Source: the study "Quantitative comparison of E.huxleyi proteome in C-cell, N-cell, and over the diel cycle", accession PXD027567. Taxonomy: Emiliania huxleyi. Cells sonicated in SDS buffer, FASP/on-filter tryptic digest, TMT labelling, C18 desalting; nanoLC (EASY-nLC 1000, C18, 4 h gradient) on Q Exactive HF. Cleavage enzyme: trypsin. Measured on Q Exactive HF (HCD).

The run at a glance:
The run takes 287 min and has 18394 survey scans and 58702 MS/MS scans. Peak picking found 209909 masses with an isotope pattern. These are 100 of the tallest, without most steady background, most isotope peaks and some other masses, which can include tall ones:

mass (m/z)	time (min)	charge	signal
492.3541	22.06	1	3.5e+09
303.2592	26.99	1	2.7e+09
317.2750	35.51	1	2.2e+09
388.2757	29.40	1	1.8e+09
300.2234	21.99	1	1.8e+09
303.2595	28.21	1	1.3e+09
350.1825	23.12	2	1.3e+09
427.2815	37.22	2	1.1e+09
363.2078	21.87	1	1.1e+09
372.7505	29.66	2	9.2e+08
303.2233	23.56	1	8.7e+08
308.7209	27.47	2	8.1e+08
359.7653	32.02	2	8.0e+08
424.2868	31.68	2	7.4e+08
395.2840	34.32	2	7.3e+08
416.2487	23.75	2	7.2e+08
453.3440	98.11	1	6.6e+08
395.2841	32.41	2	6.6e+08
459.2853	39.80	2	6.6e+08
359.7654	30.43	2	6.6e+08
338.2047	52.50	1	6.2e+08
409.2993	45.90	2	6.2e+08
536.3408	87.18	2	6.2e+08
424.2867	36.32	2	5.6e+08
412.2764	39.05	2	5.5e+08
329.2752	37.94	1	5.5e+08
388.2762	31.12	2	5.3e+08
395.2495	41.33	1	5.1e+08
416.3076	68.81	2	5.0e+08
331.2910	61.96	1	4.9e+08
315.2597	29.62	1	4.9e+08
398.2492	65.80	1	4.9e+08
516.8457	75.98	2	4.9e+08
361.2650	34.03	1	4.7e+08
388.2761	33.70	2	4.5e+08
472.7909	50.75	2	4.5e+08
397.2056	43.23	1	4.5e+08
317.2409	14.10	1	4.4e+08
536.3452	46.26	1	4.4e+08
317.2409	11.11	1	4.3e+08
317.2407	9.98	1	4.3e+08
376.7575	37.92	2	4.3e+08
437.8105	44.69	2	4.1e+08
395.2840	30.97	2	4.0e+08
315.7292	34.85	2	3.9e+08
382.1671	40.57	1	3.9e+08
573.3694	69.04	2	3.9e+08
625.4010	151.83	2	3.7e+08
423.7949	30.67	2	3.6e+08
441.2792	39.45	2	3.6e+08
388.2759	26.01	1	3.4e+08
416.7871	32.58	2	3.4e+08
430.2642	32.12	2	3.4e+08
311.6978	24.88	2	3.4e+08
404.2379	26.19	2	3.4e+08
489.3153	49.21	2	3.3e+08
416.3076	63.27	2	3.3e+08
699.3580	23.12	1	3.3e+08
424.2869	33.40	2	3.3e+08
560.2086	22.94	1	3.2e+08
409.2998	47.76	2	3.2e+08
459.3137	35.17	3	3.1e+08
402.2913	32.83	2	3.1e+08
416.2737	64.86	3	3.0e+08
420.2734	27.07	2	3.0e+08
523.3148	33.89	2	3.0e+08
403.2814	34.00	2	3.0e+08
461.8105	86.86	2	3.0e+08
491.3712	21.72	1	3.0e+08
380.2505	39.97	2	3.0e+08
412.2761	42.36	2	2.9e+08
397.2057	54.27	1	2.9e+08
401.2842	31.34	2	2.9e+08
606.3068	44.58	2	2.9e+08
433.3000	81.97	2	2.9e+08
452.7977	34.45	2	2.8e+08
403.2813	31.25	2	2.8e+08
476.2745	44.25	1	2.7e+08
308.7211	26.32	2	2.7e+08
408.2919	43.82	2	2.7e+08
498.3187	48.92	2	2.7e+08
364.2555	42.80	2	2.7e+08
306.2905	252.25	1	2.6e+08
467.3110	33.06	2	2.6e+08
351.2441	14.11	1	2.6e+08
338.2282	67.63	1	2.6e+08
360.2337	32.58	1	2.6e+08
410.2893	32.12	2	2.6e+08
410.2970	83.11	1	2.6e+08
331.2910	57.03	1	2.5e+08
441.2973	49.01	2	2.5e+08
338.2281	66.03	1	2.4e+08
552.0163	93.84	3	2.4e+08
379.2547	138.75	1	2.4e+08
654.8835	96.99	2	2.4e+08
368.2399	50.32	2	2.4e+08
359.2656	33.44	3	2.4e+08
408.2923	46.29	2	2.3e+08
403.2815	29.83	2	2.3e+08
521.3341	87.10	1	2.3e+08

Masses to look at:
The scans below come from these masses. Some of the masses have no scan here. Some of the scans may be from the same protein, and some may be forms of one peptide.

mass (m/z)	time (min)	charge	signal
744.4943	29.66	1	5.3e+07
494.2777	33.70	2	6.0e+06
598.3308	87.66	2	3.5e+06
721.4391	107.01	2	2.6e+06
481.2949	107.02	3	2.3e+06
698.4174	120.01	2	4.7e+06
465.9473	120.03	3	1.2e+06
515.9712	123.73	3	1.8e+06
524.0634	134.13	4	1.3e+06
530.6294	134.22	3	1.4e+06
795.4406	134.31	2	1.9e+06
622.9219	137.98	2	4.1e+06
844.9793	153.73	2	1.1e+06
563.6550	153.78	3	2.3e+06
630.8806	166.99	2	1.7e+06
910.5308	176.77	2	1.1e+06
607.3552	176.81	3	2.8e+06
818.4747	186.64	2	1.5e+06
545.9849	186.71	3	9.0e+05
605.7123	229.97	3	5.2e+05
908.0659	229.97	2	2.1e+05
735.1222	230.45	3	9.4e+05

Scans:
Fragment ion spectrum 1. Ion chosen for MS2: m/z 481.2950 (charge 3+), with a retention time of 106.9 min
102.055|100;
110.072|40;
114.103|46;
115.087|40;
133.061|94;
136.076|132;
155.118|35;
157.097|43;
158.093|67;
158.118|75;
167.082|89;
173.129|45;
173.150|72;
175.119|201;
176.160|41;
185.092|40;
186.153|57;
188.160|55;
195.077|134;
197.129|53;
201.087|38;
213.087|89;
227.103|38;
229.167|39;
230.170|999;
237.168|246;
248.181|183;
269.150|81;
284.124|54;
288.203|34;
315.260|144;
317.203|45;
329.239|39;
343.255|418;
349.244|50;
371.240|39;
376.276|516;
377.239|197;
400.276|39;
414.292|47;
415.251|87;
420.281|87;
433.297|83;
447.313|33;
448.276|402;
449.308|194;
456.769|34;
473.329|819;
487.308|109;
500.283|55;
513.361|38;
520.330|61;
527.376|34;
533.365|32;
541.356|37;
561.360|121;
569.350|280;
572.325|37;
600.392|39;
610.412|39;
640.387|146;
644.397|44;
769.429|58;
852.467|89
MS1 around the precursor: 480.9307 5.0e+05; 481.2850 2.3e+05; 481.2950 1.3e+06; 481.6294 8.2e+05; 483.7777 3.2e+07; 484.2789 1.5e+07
Best match: [TMT6plex]-LPEAETVPK[TMT6plex], very high, 99%
Source protein: TOG domain-containing protein (EHUX00137_LOCUS34306, A0A7S3TAD5)
Fragment ions:
102.055  imm E
230.170  cleaved tag
237.168  y2++
315.260  a1
343.255  b1
376.276  y1
473.329  y2
541.356  a3
569.350  b3
640.387  b4
769.429  b5
852.467  b6-H2O

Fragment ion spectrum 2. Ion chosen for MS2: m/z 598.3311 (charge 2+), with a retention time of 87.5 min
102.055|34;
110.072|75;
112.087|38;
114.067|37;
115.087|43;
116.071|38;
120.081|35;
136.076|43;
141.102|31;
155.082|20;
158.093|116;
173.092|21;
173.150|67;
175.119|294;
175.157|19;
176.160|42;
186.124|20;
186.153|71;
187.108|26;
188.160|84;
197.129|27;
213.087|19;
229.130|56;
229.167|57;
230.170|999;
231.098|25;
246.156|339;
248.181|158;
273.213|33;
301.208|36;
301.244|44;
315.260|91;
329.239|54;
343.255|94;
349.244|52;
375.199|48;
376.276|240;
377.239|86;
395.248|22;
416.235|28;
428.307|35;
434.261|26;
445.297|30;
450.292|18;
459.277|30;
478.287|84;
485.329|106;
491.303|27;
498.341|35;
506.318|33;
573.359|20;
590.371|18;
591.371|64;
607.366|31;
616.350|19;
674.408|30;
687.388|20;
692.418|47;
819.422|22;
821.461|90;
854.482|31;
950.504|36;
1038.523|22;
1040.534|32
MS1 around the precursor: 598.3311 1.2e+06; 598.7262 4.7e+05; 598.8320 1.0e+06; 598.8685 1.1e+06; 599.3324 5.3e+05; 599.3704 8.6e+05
Best match: [TMT6plex]-FTLTEEAR, very high, 99%
Source protein: TOG domain-containing protein (EHUX00137_LOCUS34306, A0A7S3TAD5)
Fragment ions:
102.055  imm E
112.087  imm R-NH3
120.081  imm F
158.093  y1-NH3
175.119  y1
229.130  y2-NH3
230.170  cleaved tag
246.156  y2
349.244  a1
375.199  y3
377.239  b1
450.292  a2
478.287  b2
573.359  b3-H2O
591.371  b3
674.408  b4-H2O
692.418  b4
819.422  y7
821.461  b5
950.504  b6

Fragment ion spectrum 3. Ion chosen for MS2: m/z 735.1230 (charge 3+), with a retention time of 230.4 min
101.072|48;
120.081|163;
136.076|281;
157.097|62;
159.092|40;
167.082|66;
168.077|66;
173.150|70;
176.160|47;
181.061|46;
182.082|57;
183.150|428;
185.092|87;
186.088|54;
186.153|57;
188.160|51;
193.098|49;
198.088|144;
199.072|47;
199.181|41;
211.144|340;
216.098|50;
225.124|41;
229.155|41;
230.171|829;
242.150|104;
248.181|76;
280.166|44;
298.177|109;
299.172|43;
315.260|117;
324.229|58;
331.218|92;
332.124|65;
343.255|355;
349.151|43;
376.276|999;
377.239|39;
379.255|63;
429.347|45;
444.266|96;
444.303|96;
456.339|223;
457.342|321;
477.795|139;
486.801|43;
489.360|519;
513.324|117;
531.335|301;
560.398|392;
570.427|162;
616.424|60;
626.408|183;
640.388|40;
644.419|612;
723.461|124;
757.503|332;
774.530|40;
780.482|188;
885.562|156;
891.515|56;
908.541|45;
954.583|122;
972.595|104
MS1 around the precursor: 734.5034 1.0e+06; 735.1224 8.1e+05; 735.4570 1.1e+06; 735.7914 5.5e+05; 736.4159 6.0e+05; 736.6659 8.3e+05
Best match: [TMT6plex]-TLSLLQSPLLQGYALK[TMT6plex], very high, 99%
Source protein: TOG domain-containing protein (EHUX00137_LOCUS34306, A0A7S3TAD5)
Fragment ions:
101.072  imm Q
136.076  imm Y
157.097  internal-SP-CO
167.082  internal-SP-H2O
183.150  internal-PL-CO
185.092  internal-SP
186.088  internal-QG
198.088  internal-QS-H2O
211.144  internal-PL
216.098  internal-QS
230.171  cleaved tag
242.150  internal-LQ
280.166  internal-SPL-H2O
298.177  internal-SPL
299.172  internal-LQG
324.229  internal-PLL
331.218  b1
349.151  internal-QGY
376.276  y1
444.303  b2
489.360  y2
513.324  b3-H2O
531.335  b3
560.398  y3
616.424  a4
626.408  b4-H2O
644.419  b4
723.461  y4
757.503  b5
780.482  y5
885.562  b6
891.515  y6-NH3
908.541  y6
954.583  b7-H2O
972.595  b7

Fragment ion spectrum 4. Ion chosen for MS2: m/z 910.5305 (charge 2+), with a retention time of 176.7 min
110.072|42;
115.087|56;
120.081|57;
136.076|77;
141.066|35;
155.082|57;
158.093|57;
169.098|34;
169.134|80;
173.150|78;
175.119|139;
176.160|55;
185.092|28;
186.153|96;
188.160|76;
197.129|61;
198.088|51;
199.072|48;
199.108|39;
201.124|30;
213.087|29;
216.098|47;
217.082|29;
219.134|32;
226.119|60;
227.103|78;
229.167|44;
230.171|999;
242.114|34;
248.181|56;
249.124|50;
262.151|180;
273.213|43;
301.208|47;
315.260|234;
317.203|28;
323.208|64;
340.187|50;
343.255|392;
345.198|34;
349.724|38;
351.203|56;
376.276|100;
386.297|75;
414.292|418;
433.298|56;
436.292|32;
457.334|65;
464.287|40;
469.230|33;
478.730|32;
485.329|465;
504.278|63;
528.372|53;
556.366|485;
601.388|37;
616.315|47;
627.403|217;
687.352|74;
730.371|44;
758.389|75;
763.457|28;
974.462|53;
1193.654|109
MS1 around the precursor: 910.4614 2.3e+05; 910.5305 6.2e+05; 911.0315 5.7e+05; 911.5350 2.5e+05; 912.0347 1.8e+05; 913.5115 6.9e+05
Best match: [TMT6plex]-LAAAAPGPVLPELESR, very high, 99%
Source protein: TOG domain-containing protein (EHUX00137_LOCUS34306, A0A7S3TAD5)
Fragment ions:
155.082  internal-PG
158.093  y1-NH3
169.098  internal-AP
169.134  internal-PV-CO
175.119  y1
197.129  internal-PV
199.072  internal-ES-H2O
199.108  internal-PE-CO
217.082  internal-ES
226.119  internal-APG
227.103  internal-PE
230.171  cleaved tag
262.151  y2
315.260  a1
340.187  internal-LPE
343.255  b1
351.203  internal-PGPV
386.297  a2
414.292  b2
457.334  a3
464.287  internal-PGPVL
469.230  internal-PELE
485.329  b3
504.278  y4
528.372  a4
556.366  b4
627.403  b5
730.371  y6
1193.654  y11

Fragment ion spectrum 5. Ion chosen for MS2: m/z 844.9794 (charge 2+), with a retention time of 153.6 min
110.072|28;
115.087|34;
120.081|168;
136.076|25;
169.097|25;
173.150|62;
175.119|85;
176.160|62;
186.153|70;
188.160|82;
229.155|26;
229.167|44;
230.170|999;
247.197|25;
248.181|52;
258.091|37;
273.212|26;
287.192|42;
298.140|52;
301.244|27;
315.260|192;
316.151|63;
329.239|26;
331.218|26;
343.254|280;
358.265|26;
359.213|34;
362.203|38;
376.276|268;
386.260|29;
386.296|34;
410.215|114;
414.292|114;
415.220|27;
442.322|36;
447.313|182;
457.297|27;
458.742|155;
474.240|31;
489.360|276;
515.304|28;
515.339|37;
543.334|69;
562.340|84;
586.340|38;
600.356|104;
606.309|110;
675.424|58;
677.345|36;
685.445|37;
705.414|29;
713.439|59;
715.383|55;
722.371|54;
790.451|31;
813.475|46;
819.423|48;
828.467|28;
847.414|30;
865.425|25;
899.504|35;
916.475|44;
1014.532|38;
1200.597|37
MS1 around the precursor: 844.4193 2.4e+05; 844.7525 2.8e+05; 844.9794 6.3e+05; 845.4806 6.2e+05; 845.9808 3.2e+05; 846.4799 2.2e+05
Best match: [TMT6plex]-LAEGLADDADIK[TMT6plex], very high, 99%
Source protein: TOG domain-containing protein (EHUX00137_LOCUS34306, A0A7S3TAD5)
Fragment ions:
230.170  cleaved tag
315.260  a1
343.254  b1
358.265  y1-H2O
376.276  y1
386.296  a2
414.292  b2
489.360  y2
515.339  a3
543.334  b3
600.356  b4
675.424  y4
685.445  a5
713.439  b5
790.451  y5
899.504  b7
1014.532  b8
1200.597  b10

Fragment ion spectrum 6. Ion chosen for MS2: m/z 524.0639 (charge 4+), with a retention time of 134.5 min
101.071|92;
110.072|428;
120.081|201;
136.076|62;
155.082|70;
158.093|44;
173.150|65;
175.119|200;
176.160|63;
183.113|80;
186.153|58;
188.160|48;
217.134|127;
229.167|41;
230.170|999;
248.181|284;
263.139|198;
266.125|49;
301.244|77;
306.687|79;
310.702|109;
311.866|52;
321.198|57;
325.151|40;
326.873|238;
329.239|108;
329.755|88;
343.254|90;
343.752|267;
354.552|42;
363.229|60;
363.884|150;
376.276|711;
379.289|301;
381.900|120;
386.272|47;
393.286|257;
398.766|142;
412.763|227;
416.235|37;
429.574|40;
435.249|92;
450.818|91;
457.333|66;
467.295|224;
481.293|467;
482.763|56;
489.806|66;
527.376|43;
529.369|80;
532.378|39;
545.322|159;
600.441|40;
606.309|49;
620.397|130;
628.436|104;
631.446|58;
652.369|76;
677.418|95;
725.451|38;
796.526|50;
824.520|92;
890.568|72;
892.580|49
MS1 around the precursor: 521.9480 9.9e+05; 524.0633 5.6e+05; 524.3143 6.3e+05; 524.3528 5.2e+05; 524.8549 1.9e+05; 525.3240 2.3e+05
Best match: [TMT6plex]-RPELVHQVDLGPFK[TMT6plex], very high, 99%
Source protein: TOG domain-containing protein (EHUX00137_LOCUS34306, A0A7S3TAD5)
Fragment ions:
101.071  imm Q
110.072  imm H
120.081  imm F
230.170  cleaved tag
306.687  b3++
310.702  y3++
321.198  b6+++
363.229  b4++
363.884  b7+++
376.276  y1
386.272  b1
412.763  b5++
435.249  b9+++
481.293  b6++
545.322  b7++
620.397  y3
652.369  b9++
677.418  y4
725.451  b4
796.526  a5
824.520  b5

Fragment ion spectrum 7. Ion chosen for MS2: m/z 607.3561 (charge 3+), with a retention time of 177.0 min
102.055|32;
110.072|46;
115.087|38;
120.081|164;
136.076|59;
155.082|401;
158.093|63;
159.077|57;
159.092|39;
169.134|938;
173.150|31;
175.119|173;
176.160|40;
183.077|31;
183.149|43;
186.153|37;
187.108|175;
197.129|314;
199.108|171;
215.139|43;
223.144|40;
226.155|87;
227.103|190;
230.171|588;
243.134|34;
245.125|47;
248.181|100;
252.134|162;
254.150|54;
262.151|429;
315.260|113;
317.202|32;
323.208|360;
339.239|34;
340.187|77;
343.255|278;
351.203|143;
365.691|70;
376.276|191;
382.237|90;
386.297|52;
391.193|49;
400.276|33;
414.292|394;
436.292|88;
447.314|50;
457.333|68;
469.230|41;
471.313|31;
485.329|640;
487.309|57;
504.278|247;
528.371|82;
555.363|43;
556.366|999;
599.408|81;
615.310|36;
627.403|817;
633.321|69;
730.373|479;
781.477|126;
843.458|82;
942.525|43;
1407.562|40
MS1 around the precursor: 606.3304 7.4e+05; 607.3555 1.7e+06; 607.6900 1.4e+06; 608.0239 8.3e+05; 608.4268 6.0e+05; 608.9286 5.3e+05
The same neutral mass as scan 4, in a different charge state and at about the same time. Recurring here: that scan's b2, b3, b4, b5, y1, y2, y4 and y6.
Best match: [TMT6plex]-LAAAAPGPVLPELESR, very high, 99%
Source protein: TOG domain-containing protein (EHUX00137_LOCUS34306, A0A7S3TAD5)
Fragment ions:
102.055  imm E
155.082  internal-PG
158.093  y1-NH3
169.134  internal-PV-CO
175.119  y1
197.129  internal-PV
199.108  internal-PE-CO
215.139  internal-EL-CO
227.103  internal-PE
230.171  cleaved tag
243.134  internal-EL
245.125  y2-NH3
252.134  internal-PGP
254.150  internal-GPV
262.151  y2
315.260  a1
340.187  internal-LPE
343.255  b1
351.203  internal-PGPV
365.691  y6++
386.297  a2
391.193  y3
414.292  b2
457.333  a3
469.230  internal-PELE
485.329  b3
504.278  y4
528.371  a4
556.366  b4
599.408  a5
615.310  y5-H2O
627.403  b5
633.321  y5
730.373  y6
781.477  b7
843.458  y7
942.525  y8

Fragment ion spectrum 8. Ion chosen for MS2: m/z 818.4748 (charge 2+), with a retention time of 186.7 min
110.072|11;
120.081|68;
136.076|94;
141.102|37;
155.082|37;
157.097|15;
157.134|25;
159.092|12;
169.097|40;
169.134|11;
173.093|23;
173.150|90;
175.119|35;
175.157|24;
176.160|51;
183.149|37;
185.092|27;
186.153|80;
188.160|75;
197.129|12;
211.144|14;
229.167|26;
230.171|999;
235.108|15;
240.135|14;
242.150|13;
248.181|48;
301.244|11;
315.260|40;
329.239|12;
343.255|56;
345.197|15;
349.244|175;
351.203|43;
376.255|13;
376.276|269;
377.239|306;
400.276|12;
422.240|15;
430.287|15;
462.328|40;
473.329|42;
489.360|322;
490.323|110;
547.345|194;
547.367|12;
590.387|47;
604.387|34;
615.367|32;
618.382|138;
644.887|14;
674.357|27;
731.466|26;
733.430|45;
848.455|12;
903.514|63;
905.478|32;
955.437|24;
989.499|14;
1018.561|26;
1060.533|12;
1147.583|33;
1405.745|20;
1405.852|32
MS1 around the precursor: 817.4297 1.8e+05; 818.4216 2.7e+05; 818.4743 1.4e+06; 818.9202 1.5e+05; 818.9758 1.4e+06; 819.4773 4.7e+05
Best match: [TMT6plex]-FLGALGDEDLK[TMT6plex], very high, 99%
Source protein: TOG domain-containing protein (EHUX00137_LOCUS34306, A0A7S3TAD5)
Fragment ions:
120.081  imm F
230.171  cleaved tag
242.150  internal-LGA
349.244  a1
376.276  y1
377.239  b1
462.328  a2
489.360  y2
490.323  b2
547.345  b3
590.387  a4
604.387  y3
618.382  b4
731.466  b5
733.430  y4
848.455  y5
903.514  b7
905.478  y6
1018.561  y7
1147.583  b9

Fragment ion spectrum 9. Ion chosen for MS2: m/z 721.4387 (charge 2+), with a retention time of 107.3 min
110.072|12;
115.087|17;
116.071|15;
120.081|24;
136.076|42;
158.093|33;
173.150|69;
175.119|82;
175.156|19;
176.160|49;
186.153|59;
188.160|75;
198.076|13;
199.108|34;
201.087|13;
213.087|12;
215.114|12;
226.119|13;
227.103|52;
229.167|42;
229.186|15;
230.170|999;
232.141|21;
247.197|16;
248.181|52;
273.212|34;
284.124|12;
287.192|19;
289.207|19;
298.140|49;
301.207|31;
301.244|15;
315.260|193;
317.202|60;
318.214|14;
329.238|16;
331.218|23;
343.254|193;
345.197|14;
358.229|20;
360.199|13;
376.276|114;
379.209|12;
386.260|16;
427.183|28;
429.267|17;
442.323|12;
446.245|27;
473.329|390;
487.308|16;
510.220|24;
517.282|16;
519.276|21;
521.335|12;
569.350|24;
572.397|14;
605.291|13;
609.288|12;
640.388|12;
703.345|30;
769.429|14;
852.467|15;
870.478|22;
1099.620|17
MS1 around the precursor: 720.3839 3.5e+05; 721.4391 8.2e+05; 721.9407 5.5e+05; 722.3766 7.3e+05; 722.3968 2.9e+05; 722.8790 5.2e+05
The same neutral mass as scan 1, in a different charge state and at about the same time. Recurring here: that scan's b1, b3, b4, b5, y1 and y2.
Best match: [TMT6plex]-LPEAETVPK[TMT6plex], very high, 99%
Source protein: TOG domain-containing protein (EHUX00137_LOCUS34306, A0A7S3TAD5)
Fragment ions:
230.170  cleaved tag
298.140  internal-PEA
315.260  a1
343.254  b1
376.276  y1
427.183  internal-PEAE
473.329  y2
569.350  b3
572.397  y3
640.388  b4
769.429  b5
852.467  b6-H2O
870.478  b6
1099.620  y8

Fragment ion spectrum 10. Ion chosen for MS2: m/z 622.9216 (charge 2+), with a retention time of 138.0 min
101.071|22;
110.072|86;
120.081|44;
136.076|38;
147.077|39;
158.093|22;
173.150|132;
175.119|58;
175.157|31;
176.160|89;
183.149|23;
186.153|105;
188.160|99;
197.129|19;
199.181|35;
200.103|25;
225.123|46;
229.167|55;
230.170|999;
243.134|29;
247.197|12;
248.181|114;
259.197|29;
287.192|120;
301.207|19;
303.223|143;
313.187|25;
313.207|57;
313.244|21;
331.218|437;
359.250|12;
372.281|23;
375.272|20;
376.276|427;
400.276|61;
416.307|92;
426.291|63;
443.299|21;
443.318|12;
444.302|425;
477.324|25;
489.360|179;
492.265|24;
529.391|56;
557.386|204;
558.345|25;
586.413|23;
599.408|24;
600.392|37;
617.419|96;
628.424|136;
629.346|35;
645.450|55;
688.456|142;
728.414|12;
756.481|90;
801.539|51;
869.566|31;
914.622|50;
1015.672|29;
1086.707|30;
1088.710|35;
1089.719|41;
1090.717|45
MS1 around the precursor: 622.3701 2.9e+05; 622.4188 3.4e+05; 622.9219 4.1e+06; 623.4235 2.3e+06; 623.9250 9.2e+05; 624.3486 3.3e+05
Best match: [TMT6plex]-TLIAQLK[TMT6plex], high, 95%
Source protein: TOG domain-containing protein (EHUX00137_LOCUS34306, A0A7S3TAD5)
Fragment ions:
101.071  imm Q
200.103  internal-AQ
230.170  cleaved tag
303.223  a1
313.187  internal-IAQ
331.218  b1
359.250  y1-NH3
376.276  y1
416.307  a2
426.291  b2-H2O
444.302  b2
489.360  y2
529.391  a3
557.386  b3
599.408  y3-H2O
600.392  y3-NH3
617.419  y3
628.424  b4
688.456  y4
756.481  b5
801.539  y5
869.566  b6
914.622  y6

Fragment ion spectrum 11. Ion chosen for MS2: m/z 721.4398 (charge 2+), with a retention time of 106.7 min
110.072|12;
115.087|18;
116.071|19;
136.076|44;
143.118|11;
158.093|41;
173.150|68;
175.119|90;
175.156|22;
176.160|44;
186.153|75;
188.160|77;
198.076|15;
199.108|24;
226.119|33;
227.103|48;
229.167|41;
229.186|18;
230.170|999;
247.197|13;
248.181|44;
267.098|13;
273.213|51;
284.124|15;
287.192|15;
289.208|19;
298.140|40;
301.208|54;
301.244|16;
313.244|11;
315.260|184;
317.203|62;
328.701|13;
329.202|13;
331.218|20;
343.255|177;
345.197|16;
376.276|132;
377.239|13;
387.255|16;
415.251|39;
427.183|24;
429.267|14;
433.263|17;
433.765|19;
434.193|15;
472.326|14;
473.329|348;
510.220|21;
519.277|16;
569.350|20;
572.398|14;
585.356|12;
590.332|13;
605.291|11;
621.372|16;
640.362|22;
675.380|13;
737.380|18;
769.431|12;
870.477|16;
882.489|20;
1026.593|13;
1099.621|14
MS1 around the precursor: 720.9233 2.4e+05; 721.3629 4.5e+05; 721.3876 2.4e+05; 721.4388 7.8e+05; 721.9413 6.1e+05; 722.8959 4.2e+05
The same neutral mass as scan 1, in a different charge state and at about the same time. The peaks in common include scan 1's b1, b3, b5, y1 and y2.
Best match: [TMT6plex]-LPEAETVPK[TMT6plex], very high, 99%
Source protein: TOG domain-containing protein (EHUX00137_LOCUS34306, A0A7S3TAD5)
Fragment ions:
230.170  cleaved tag
298.140  internal-PEA
315.260  a1
343.255  b1
376.276  y1
427.183  internal-PEAE
473.329  y2
569.350  b3
572.398  y3
769.431  b5
870.477  b6
1099.621  y8

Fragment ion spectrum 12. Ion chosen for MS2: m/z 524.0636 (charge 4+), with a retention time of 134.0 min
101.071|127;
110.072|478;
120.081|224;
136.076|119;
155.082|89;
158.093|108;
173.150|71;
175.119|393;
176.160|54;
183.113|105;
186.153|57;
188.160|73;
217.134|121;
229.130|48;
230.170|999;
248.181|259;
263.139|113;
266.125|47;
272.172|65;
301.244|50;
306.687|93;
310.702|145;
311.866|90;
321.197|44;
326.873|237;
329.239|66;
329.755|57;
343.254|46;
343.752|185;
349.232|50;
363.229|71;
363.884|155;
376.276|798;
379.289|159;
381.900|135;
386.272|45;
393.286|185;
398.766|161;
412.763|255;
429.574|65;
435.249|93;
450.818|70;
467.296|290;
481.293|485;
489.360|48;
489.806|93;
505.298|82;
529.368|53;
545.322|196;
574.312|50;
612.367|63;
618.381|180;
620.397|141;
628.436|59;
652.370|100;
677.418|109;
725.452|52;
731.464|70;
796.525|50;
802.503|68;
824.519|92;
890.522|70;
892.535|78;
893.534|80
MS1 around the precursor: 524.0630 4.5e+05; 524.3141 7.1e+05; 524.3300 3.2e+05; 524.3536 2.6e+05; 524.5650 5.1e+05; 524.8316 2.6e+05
The same precursor as scan 6. Recurring here: scan 6's b7++, b7+++, b9++, b9+++, y1, y3, y3++ and y4.
Best match: [TMT6plex]-RPELVHQVDLGPFK[TMT6plex], very high, 99%
Source protein: TOG domain-containing protein (EHUX00137_LOCUS34306, A0A7S3TAD5)
Fragment ions:
101.071  imm Q
110.072  imm H
120.081  imm F
230.170  cleaved tag
306.687  b3++
310.702  y3++
321.197  b6+++
363.229  b4++
363.884  b7+++
376.276  y1
386.272  b1
412.763  b5++
435.249  b9+++
481.293  b6++
545.322  b7++
612.367  b3
620.397  y3
652.370  b9++
677.418  y4
725.452  b4
796.525  a5
824.519  b5

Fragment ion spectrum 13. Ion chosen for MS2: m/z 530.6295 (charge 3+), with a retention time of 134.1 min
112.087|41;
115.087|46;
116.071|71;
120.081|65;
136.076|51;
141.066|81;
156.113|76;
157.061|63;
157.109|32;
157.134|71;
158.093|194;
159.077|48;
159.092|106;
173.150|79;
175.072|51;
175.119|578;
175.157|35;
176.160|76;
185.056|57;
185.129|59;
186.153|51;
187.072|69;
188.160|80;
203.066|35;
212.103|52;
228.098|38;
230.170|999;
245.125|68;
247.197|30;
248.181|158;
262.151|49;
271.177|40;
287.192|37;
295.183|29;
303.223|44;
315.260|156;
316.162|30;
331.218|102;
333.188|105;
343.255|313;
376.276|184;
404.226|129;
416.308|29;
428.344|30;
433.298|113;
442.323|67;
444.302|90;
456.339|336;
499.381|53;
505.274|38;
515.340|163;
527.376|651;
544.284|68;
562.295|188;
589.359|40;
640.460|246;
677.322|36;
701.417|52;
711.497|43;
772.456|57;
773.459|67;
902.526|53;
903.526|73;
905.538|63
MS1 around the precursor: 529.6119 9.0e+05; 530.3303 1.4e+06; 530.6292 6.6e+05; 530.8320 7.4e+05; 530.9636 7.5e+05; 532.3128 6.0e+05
Best match: [TMT6plex]-ILALADSDGTAASR, very high, 99%
Source protein: TOG domain-containing protein (EHUX00137_LOCUS34306, A0A7S3TAD5)
Fragment ions:
112.087  imm R-NH3
141.066  internal-GT-H2O
157.109  y1-H2O
157.134  internal-LA-CO
158.093  y1-NH3
159.077  internal-GT
175.072  internal-DS-CO
175.119  y1
185.056  internal-DS-H2O
185.129  internal-LA
187.072  internal-AD
203.066  internal-DS
230.170  cleaved tag
245.125  y2-NH3
262.151  y2
315.260  a1
316.162  y3-NH3
333.188  y3
343.255  b1
404.226  y4
428.344  a2
456.339  b2
499.381  a3
505.274  y5
527.376  b3
544.284  y6-H2O
562.295  y6
640.460  b4
677.322  y7
711.497  b5

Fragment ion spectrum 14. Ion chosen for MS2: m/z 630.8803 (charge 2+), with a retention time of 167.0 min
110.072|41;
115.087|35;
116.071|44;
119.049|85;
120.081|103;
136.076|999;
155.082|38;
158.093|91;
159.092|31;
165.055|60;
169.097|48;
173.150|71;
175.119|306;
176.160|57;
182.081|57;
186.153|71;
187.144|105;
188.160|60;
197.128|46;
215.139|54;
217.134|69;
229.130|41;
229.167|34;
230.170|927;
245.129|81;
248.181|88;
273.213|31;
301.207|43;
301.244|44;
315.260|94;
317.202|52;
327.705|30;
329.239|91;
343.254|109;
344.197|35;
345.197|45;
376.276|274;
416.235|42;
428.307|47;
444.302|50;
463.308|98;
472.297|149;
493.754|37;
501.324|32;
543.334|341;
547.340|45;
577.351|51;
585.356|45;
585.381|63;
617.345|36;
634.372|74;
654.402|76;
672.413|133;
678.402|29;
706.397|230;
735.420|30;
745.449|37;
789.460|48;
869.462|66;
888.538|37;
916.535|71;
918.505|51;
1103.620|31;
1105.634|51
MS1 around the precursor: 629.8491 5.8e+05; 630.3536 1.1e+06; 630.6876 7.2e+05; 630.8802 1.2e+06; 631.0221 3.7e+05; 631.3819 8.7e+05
Best match: [TMT6plex]-LELSPFVAR, high, 90%
Source protein: TOG domain-containing protein (EHUX00137_LOCUS34306, A0A7S3TAD5)
Fragment ions:
120.081  imm F
158.093  y1-NH3
175.119  y1
229.130  y2-NH3
230.170  cleaved tag
315.260  a1
343.254  b1
344.197  internal-PFV
444.302  a2
472.297  b2
585.381  b3
654.402  b4-H2O
672.413  b4
789.460  y7
888.538  a6
916.535  b6
918.505  y8
Probably co-isolated: [TMT6plex]-VVDYYATLTGNSK[TMT6plex], 3+, precursor 630.35. Ions: y1 376.276, b2 428.307, y2 463.308, b3 543.334, y3 577.351, y4 634.372, b4 706.397, y5 735.420, b5 869.462

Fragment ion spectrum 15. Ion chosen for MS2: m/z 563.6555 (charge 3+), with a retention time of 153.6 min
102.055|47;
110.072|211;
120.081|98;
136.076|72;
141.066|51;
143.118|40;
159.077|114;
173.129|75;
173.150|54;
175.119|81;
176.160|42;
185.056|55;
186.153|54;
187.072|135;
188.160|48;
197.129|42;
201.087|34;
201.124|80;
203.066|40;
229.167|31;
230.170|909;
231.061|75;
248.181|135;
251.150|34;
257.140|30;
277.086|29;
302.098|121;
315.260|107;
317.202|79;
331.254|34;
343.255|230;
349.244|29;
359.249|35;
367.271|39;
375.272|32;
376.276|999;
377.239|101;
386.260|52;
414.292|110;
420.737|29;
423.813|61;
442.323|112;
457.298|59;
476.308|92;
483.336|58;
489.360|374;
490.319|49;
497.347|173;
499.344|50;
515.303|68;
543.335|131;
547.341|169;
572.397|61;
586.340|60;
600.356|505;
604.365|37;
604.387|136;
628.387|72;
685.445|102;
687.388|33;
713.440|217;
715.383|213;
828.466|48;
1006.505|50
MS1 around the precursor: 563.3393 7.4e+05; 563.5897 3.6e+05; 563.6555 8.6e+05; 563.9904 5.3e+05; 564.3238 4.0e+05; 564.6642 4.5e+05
Same neutral mass as scan 5, at another charge and at about the same time. Shared peaks include that scan's b1, b2, b3, b4, b5, y1 and y2.
Best match: [TMT6plex]-LAEGLADDADIK[TMT6plex], very high, 99%
Source protein: TOG domain-containing protein (EHUX00137_LOCUS34306, A0A7S3TAD5)
Fragment ions:
102.055  imm E
230.170  cleaved tag
302.098  internal-ADD
315.260  a1
343.255  b1
359.249  y1-NH3
376.276  y1
414.292  b2
489.360  y2
543.335  b3
600.356  b4
604.387  y3
685.445  a5
713.440  b5

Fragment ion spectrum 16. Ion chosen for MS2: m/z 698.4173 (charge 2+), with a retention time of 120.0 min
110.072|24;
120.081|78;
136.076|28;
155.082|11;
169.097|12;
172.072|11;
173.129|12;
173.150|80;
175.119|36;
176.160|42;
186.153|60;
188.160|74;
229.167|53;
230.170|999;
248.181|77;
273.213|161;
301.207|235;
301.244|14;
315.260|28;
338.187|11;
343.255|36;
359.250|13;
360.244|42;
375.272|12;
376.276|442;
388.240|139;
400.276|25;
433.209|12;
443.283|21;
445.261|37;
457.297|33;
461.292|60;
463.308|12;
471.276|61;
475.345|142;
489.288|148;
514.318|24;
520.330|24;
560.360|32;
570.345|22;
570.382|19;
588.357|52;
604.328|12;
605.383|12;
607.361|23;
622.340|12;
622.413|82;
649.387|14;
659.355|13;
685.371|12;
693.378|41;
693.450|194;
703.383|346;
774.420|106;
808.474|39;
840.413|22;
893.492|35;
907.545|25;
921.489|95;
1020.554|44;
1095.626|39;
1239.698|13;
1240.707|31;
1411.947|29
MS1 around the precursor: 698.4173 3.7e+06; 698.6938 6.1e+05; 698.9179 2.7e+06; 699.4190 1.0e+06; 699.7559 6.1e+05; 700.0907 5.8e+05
Best match: [TMT6plex]-ASTVDAFVK[TMT6plex], very high, 99%
Source protein: TOG domain-containing protein (EHUX00137_LOCUS34306, A0A7S3TAD5)
Fragment ions:
120.081  imm F
230.170  cleaved tag
273.213  a1
301.207  b1
359.250  y1-NH3
360.244  a2
376.276  y1
388.240  b2
433.209  internal-VDAF
461.292  a3
471.276  b3-H2O
475.345  y2
489.288  b3
560.360  a4
570.345  b4-H2O
588.357  b4
605.383  y3-NH3
622.413  y3
685.371  b5-H2O
693.450  y4
703.383  b5
774.420  b6
808.474  y5
893.492  a7
907.545  y6
921.489  b7
1020.554  b8
1095.626  y8

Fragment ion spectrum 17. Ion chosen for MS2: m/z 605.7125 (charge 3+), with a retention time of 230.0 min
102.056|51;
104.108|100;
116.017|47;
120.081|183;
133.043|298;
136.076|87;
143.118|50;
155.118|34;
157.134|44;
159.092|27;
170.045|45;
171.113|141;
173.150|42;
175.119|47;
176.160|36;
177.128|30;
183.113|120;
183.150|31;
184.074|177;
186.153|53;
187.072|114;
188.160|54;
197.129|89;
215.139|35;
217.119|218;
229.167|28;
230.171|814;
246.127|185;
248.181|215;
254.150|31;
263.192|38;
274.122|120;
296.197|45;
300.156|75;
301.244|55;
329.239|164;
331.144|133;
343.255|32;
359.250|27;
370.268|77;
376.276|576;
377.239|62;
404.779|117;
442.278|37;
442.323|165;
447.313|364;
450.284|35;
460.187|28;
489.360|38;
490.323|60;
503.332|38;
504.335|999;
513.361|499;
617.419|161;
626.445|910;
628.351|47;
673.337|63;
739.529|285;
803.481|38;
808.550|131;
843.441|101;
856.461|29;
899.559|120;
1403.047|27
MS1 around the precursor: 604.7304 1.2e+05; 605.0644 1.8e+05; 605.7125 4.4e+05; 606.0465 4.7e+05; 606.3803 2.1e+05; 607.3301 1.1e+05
Best match: [TMT6plex]-VLALIC[Carbamidomethyl]LGEIGAK[TMT6plex], very high, 99%
Source protein: TOG domain-containing protein (EHUX00137_LOCUS34306, A0A7S3TAD5)
Fragment ions:
102.056  imm E
133.043  imm C(cam)
143.118  internal-LG-CO
171.113  internal-LG
187.072  internal-GE
230.171  cleaved tag
246.127  internal-IC[Carbamidomethyl]-CO
274.122  internal-IC[Carbamidomethyl]
300.156  internal-LGE
301.244  a1
329.239  b1
331.144  internal-C[Carbamidomethyl]LG
359.250  y1-NH3
376.276  y1
442.323  b2
447.313  y2
460.187  internal-C[Carbamidomethyl]LGE
504.335  y3
513.361  b3
617.419  y4
626.445  b4
739.529  b5
803.481  y6
899.559  b6

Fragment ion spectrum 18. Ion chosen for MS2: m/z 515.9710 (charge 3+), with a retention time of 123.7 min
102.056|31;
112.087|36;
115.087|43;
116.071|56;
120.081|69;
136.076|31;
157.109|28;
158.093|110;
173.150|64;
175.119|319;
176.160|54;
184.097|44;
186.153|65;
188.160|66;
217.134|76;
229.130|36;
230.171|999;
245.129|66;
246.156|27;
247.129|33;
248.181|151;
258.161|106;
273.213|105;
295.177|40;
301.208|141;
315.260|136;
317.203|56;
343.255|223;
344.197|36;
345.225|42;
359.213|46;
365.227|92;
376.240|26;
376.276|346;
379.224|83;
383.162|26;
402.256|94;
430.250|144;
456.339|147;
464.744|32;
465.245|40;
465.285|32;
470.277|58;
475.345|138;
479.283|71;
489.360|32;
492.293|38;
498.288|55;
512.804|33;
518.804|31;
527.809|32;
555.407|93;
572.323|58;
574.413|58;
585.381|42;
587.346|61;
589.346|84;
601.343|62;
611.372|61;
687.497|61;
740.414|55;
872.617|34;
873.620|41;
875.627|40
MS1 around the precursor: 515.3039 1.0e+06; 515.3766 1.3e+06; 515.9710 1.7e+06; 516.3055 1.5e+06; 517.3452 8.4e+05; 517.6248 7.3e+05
Best match: [TMT6plex]-ERLELSPFVAR, very high, 99%
Source protein: TOG domain-containing protein (EHUX00137_LOCUS34306, A0A7S3TAD5)
Fragment ions:
102.056  imm E
112.087  imm R-NH3
120.081  imm F
157.109  y1-H2O
158.093  y1-NH3
175.119  y1
229.130  y2-NH3
230.171  cleaved tag
246.156  y2
258.161  b2++
295.177  y5++
344.197  internal-PFV
345.225  y3
359.213  b1
379.224  b4++
470.277  b6-H2O++
479.283  b6++
492.293  y4
498.288  b2-NH3
518.804  b7-H2O++
527.809  b7++
572.323  y5-NH3
589.346  y5
601.343  b8++
611.372  b3-NH3
740.414  b4-NH3

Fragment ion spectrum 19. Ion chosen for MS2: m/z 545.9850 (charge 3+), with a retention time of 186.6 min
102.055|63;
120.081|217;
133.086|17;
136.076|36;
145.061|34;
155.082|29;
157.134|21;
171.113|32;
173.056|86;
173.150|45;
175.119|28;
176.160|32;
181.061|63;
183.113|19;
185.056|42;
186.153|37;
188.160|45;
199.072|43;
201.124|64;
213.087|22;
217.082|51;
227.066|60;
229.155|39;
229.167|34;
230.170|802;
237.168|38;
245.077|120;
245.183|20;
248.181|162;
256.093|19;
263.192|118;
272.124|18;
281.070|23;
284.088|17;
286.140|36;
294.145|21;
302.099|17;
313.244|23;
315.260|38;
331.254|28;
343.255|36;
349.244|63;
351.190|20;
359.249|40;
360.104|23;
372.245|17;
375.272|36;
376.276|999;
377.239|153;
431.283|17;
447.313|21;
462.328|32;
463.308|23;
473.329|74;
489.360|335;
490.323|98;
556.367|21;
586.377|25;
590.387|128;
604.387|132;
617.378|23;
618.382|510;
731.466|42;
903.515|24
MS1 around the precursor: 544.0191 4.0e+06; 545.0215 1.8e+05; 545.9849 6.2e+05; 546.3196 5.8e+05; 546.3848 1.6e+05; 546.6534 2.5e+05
Same neutral mass as scan 8, in a different charge state and at about the same time. Shared peaks include scan 8's b1, b2, b4, b5, b7, y1, y2 and y3.
Best match: [TMT6plex]-FLGALGDEDLK[TMT6plex], very high, 99%
Source protein: TOG domain-containing protein (EHUX00137_LOCUS34306, A0A7S3TAD5)
Fragment ions:
102.055  imm E
120.081  imm F
145.061  internal-GD-CO
171.113  internal-LG
173.056  internal-GD
217.082  internal-DE-CO
227.066  internal-DE-H2O
230.170  cleaved tag
245.077  internal-DE
245.183  y2++
284.088  internal-GDE-H2O
286.140  internal-LGD
302.099  internal-GDE
349.244  a1
359.249  y1-NH3
360.104  internal-DED
376.276  y1
377.239  b1
462.328  a2
489.360  y2
490.323  b2
586.377  y3-H2O
590.387  a4
604.387  y3
618.382  b4
731.466  b5
903.515  b7

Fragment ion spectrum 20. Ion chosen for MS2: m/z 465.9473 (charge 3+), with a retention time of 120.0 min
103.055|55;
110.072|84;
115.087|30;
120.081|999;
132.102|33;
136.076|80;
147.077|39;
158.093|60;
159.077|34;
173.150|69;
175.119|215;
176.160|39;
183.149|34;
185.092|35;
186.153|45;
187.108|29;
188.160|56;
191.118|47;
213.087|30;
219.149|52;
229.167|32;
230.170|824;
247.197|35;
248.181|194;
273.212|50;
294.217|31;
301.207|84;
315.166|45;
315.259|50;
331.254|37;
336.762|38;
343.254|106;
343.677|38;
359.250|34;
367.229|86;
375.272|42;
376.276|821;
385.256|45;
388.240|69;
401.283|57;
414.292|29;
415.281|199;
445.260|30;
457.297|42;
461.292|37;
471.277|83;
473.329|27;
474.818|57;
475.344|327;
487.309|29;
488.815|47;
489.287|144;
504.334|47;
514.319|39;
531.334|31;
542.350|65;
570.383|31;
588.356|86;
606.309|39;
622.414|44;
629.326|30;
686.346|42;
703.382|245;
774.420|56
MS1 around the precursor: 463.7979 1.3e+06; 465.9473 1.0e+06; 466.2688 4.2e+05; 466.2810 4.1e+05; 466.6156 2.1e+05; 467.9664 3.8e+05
The same neutral mass as scan 16, in a different charge state and at about the same time. Recurring here: that scan's b2, b3, b4, b5, b6, y1, y2 and y3.
Best match: [TMT6plex]-ASTVDAFVK[TMT6plex], very high, 99%
Source protein: TOG domain-containing protein (EHUX00137_LOCUS34306, A0A7S3TAD5)
Fragment ions:
120.081  imm F
230.170  cleaved tag
273.212  a1
301.207  b1
359.250  y1-NH3
376.276  y1
388.240  b2
461.292  a3
471.277  b3-H2O
475.344  y2
489.287  b3
588.356  b4
622.414  y3
703.382  b5
774.420  b6

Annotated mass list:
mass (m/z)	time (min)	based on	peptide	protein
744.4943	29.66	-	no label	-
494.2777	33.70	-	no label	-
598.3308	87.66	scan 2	[TMT6plex]-FTLTEEAR	TOG domain-containing protein (A0A7S3TAD5)
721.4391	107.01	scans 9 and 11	[TMT6plex]-LPEAETVPK[TMT6plex]	TOG domain-containing protein (A0A7S3TAD5)
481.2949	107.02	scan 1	[TMT6plex]-LPEAETVPK[TMT6plex]	TOG domain-containing protein (A0A7S3TAD5)
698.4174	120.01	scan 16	[TMT6plex]-ASTVDAFVK[TMT6plex]	TOG domain-containing protein (A0A7S3TAD5)
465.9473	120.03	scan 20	[TMT6plex]-ASTVDAFVK[TMT6plex]	TOG domain-containing protein (A0A7S3TAD5)
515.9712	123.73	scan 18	[TMT6plex]-ERLELSPFVAR	TOG domain-containing protein (A0A7S3TAD5)
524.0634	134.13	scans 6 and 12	[TMT6plex]-RPELVHQVDLGPFK[TMT6plex]	TOG domain-containing protein (A0A7S3TAD5)
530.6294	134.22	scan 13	[TMT6plex]-ILALADSDGTAASR	TOG domain-containing protein (A0A7S3TAD5)
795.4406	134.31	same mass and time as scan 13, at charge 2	[TMT6plex]-ILALADSDGTAASR	TOG domain-containing protein (A0A7S3TAD5)
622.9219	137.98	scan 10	[TMT6plex]-TLIAQLK[TMT6plex]	TOG domain-containing protein (A0A7S3TAD5)
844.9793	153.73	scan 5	[TMT6plex]-LAEGLADDADIK[TMT6plex]	TOG domain-containing protein (A0A7S3TAD5)
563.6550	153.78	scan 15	[TMT6plex]-LAEGLADDADIK[TMT6plex]	TOG domain-containing protein (A0A7S3TAD5)
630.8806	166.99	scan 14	[TMT6plex]-LELSPFVAR	TOG domain-containing protein (A0A7S3TAD5)
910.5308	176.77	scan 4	[TMT6plex]-LAAAAPGPVLPELESR	TOG domain-containing protein (A0A7S3TAD5)
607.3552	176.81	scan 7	[TMT6plex]-LAAAAPGPVLPELESR	TOG domain-containing protein (A0A7S3TAD5)
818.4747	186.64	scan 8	[TMT6plex]-FLGALGDEDLK[TMT6plex]	TOG domain-containing protein (A0A7S3TAD5)
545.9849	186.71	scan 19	[TMT6plex]-FLGALGDEDLK[TMT6plex]	TOG domain-containing protein (A0A7S3TAD5)
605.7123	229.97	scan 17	[TMT6plex]-VLALIC[Carbamidomethyl]LGEIGAK[TMT6plex]	TOG domain-containing protein (A0A7S3TAD5)
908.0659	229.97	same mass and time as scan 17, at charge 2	[TMT6plex]-VLALIC[Carbamidomethyl]LGEIGAK[TMT6plex]	TOG domain-containing protein (A0A7S3TAD5)
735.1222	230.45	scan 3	[TMT6plex]-TLSLLQSPLLQGYALK[TMT6plex]	TOG domain-containing protein (A0A7S3TAD5)

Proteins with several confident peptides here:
- Scans 1, 2, 3, 4, 5, 6, 7, 8, 9, 10, 11, 12, 13, 14, 15, 16, 17, 18, 19 and 20: 13 peptides of TOG domain-containing protein (EHUX00137_LOCUS34306, A0A7S3TAD5). These scans cover residues 772-787, 813-826, 849-857, 870-882, 990-1005, 1023-1030, 1041-1051, 1091-1104, 1132-1154, 1188-1194 and 1222-1230 of its 1263 residues.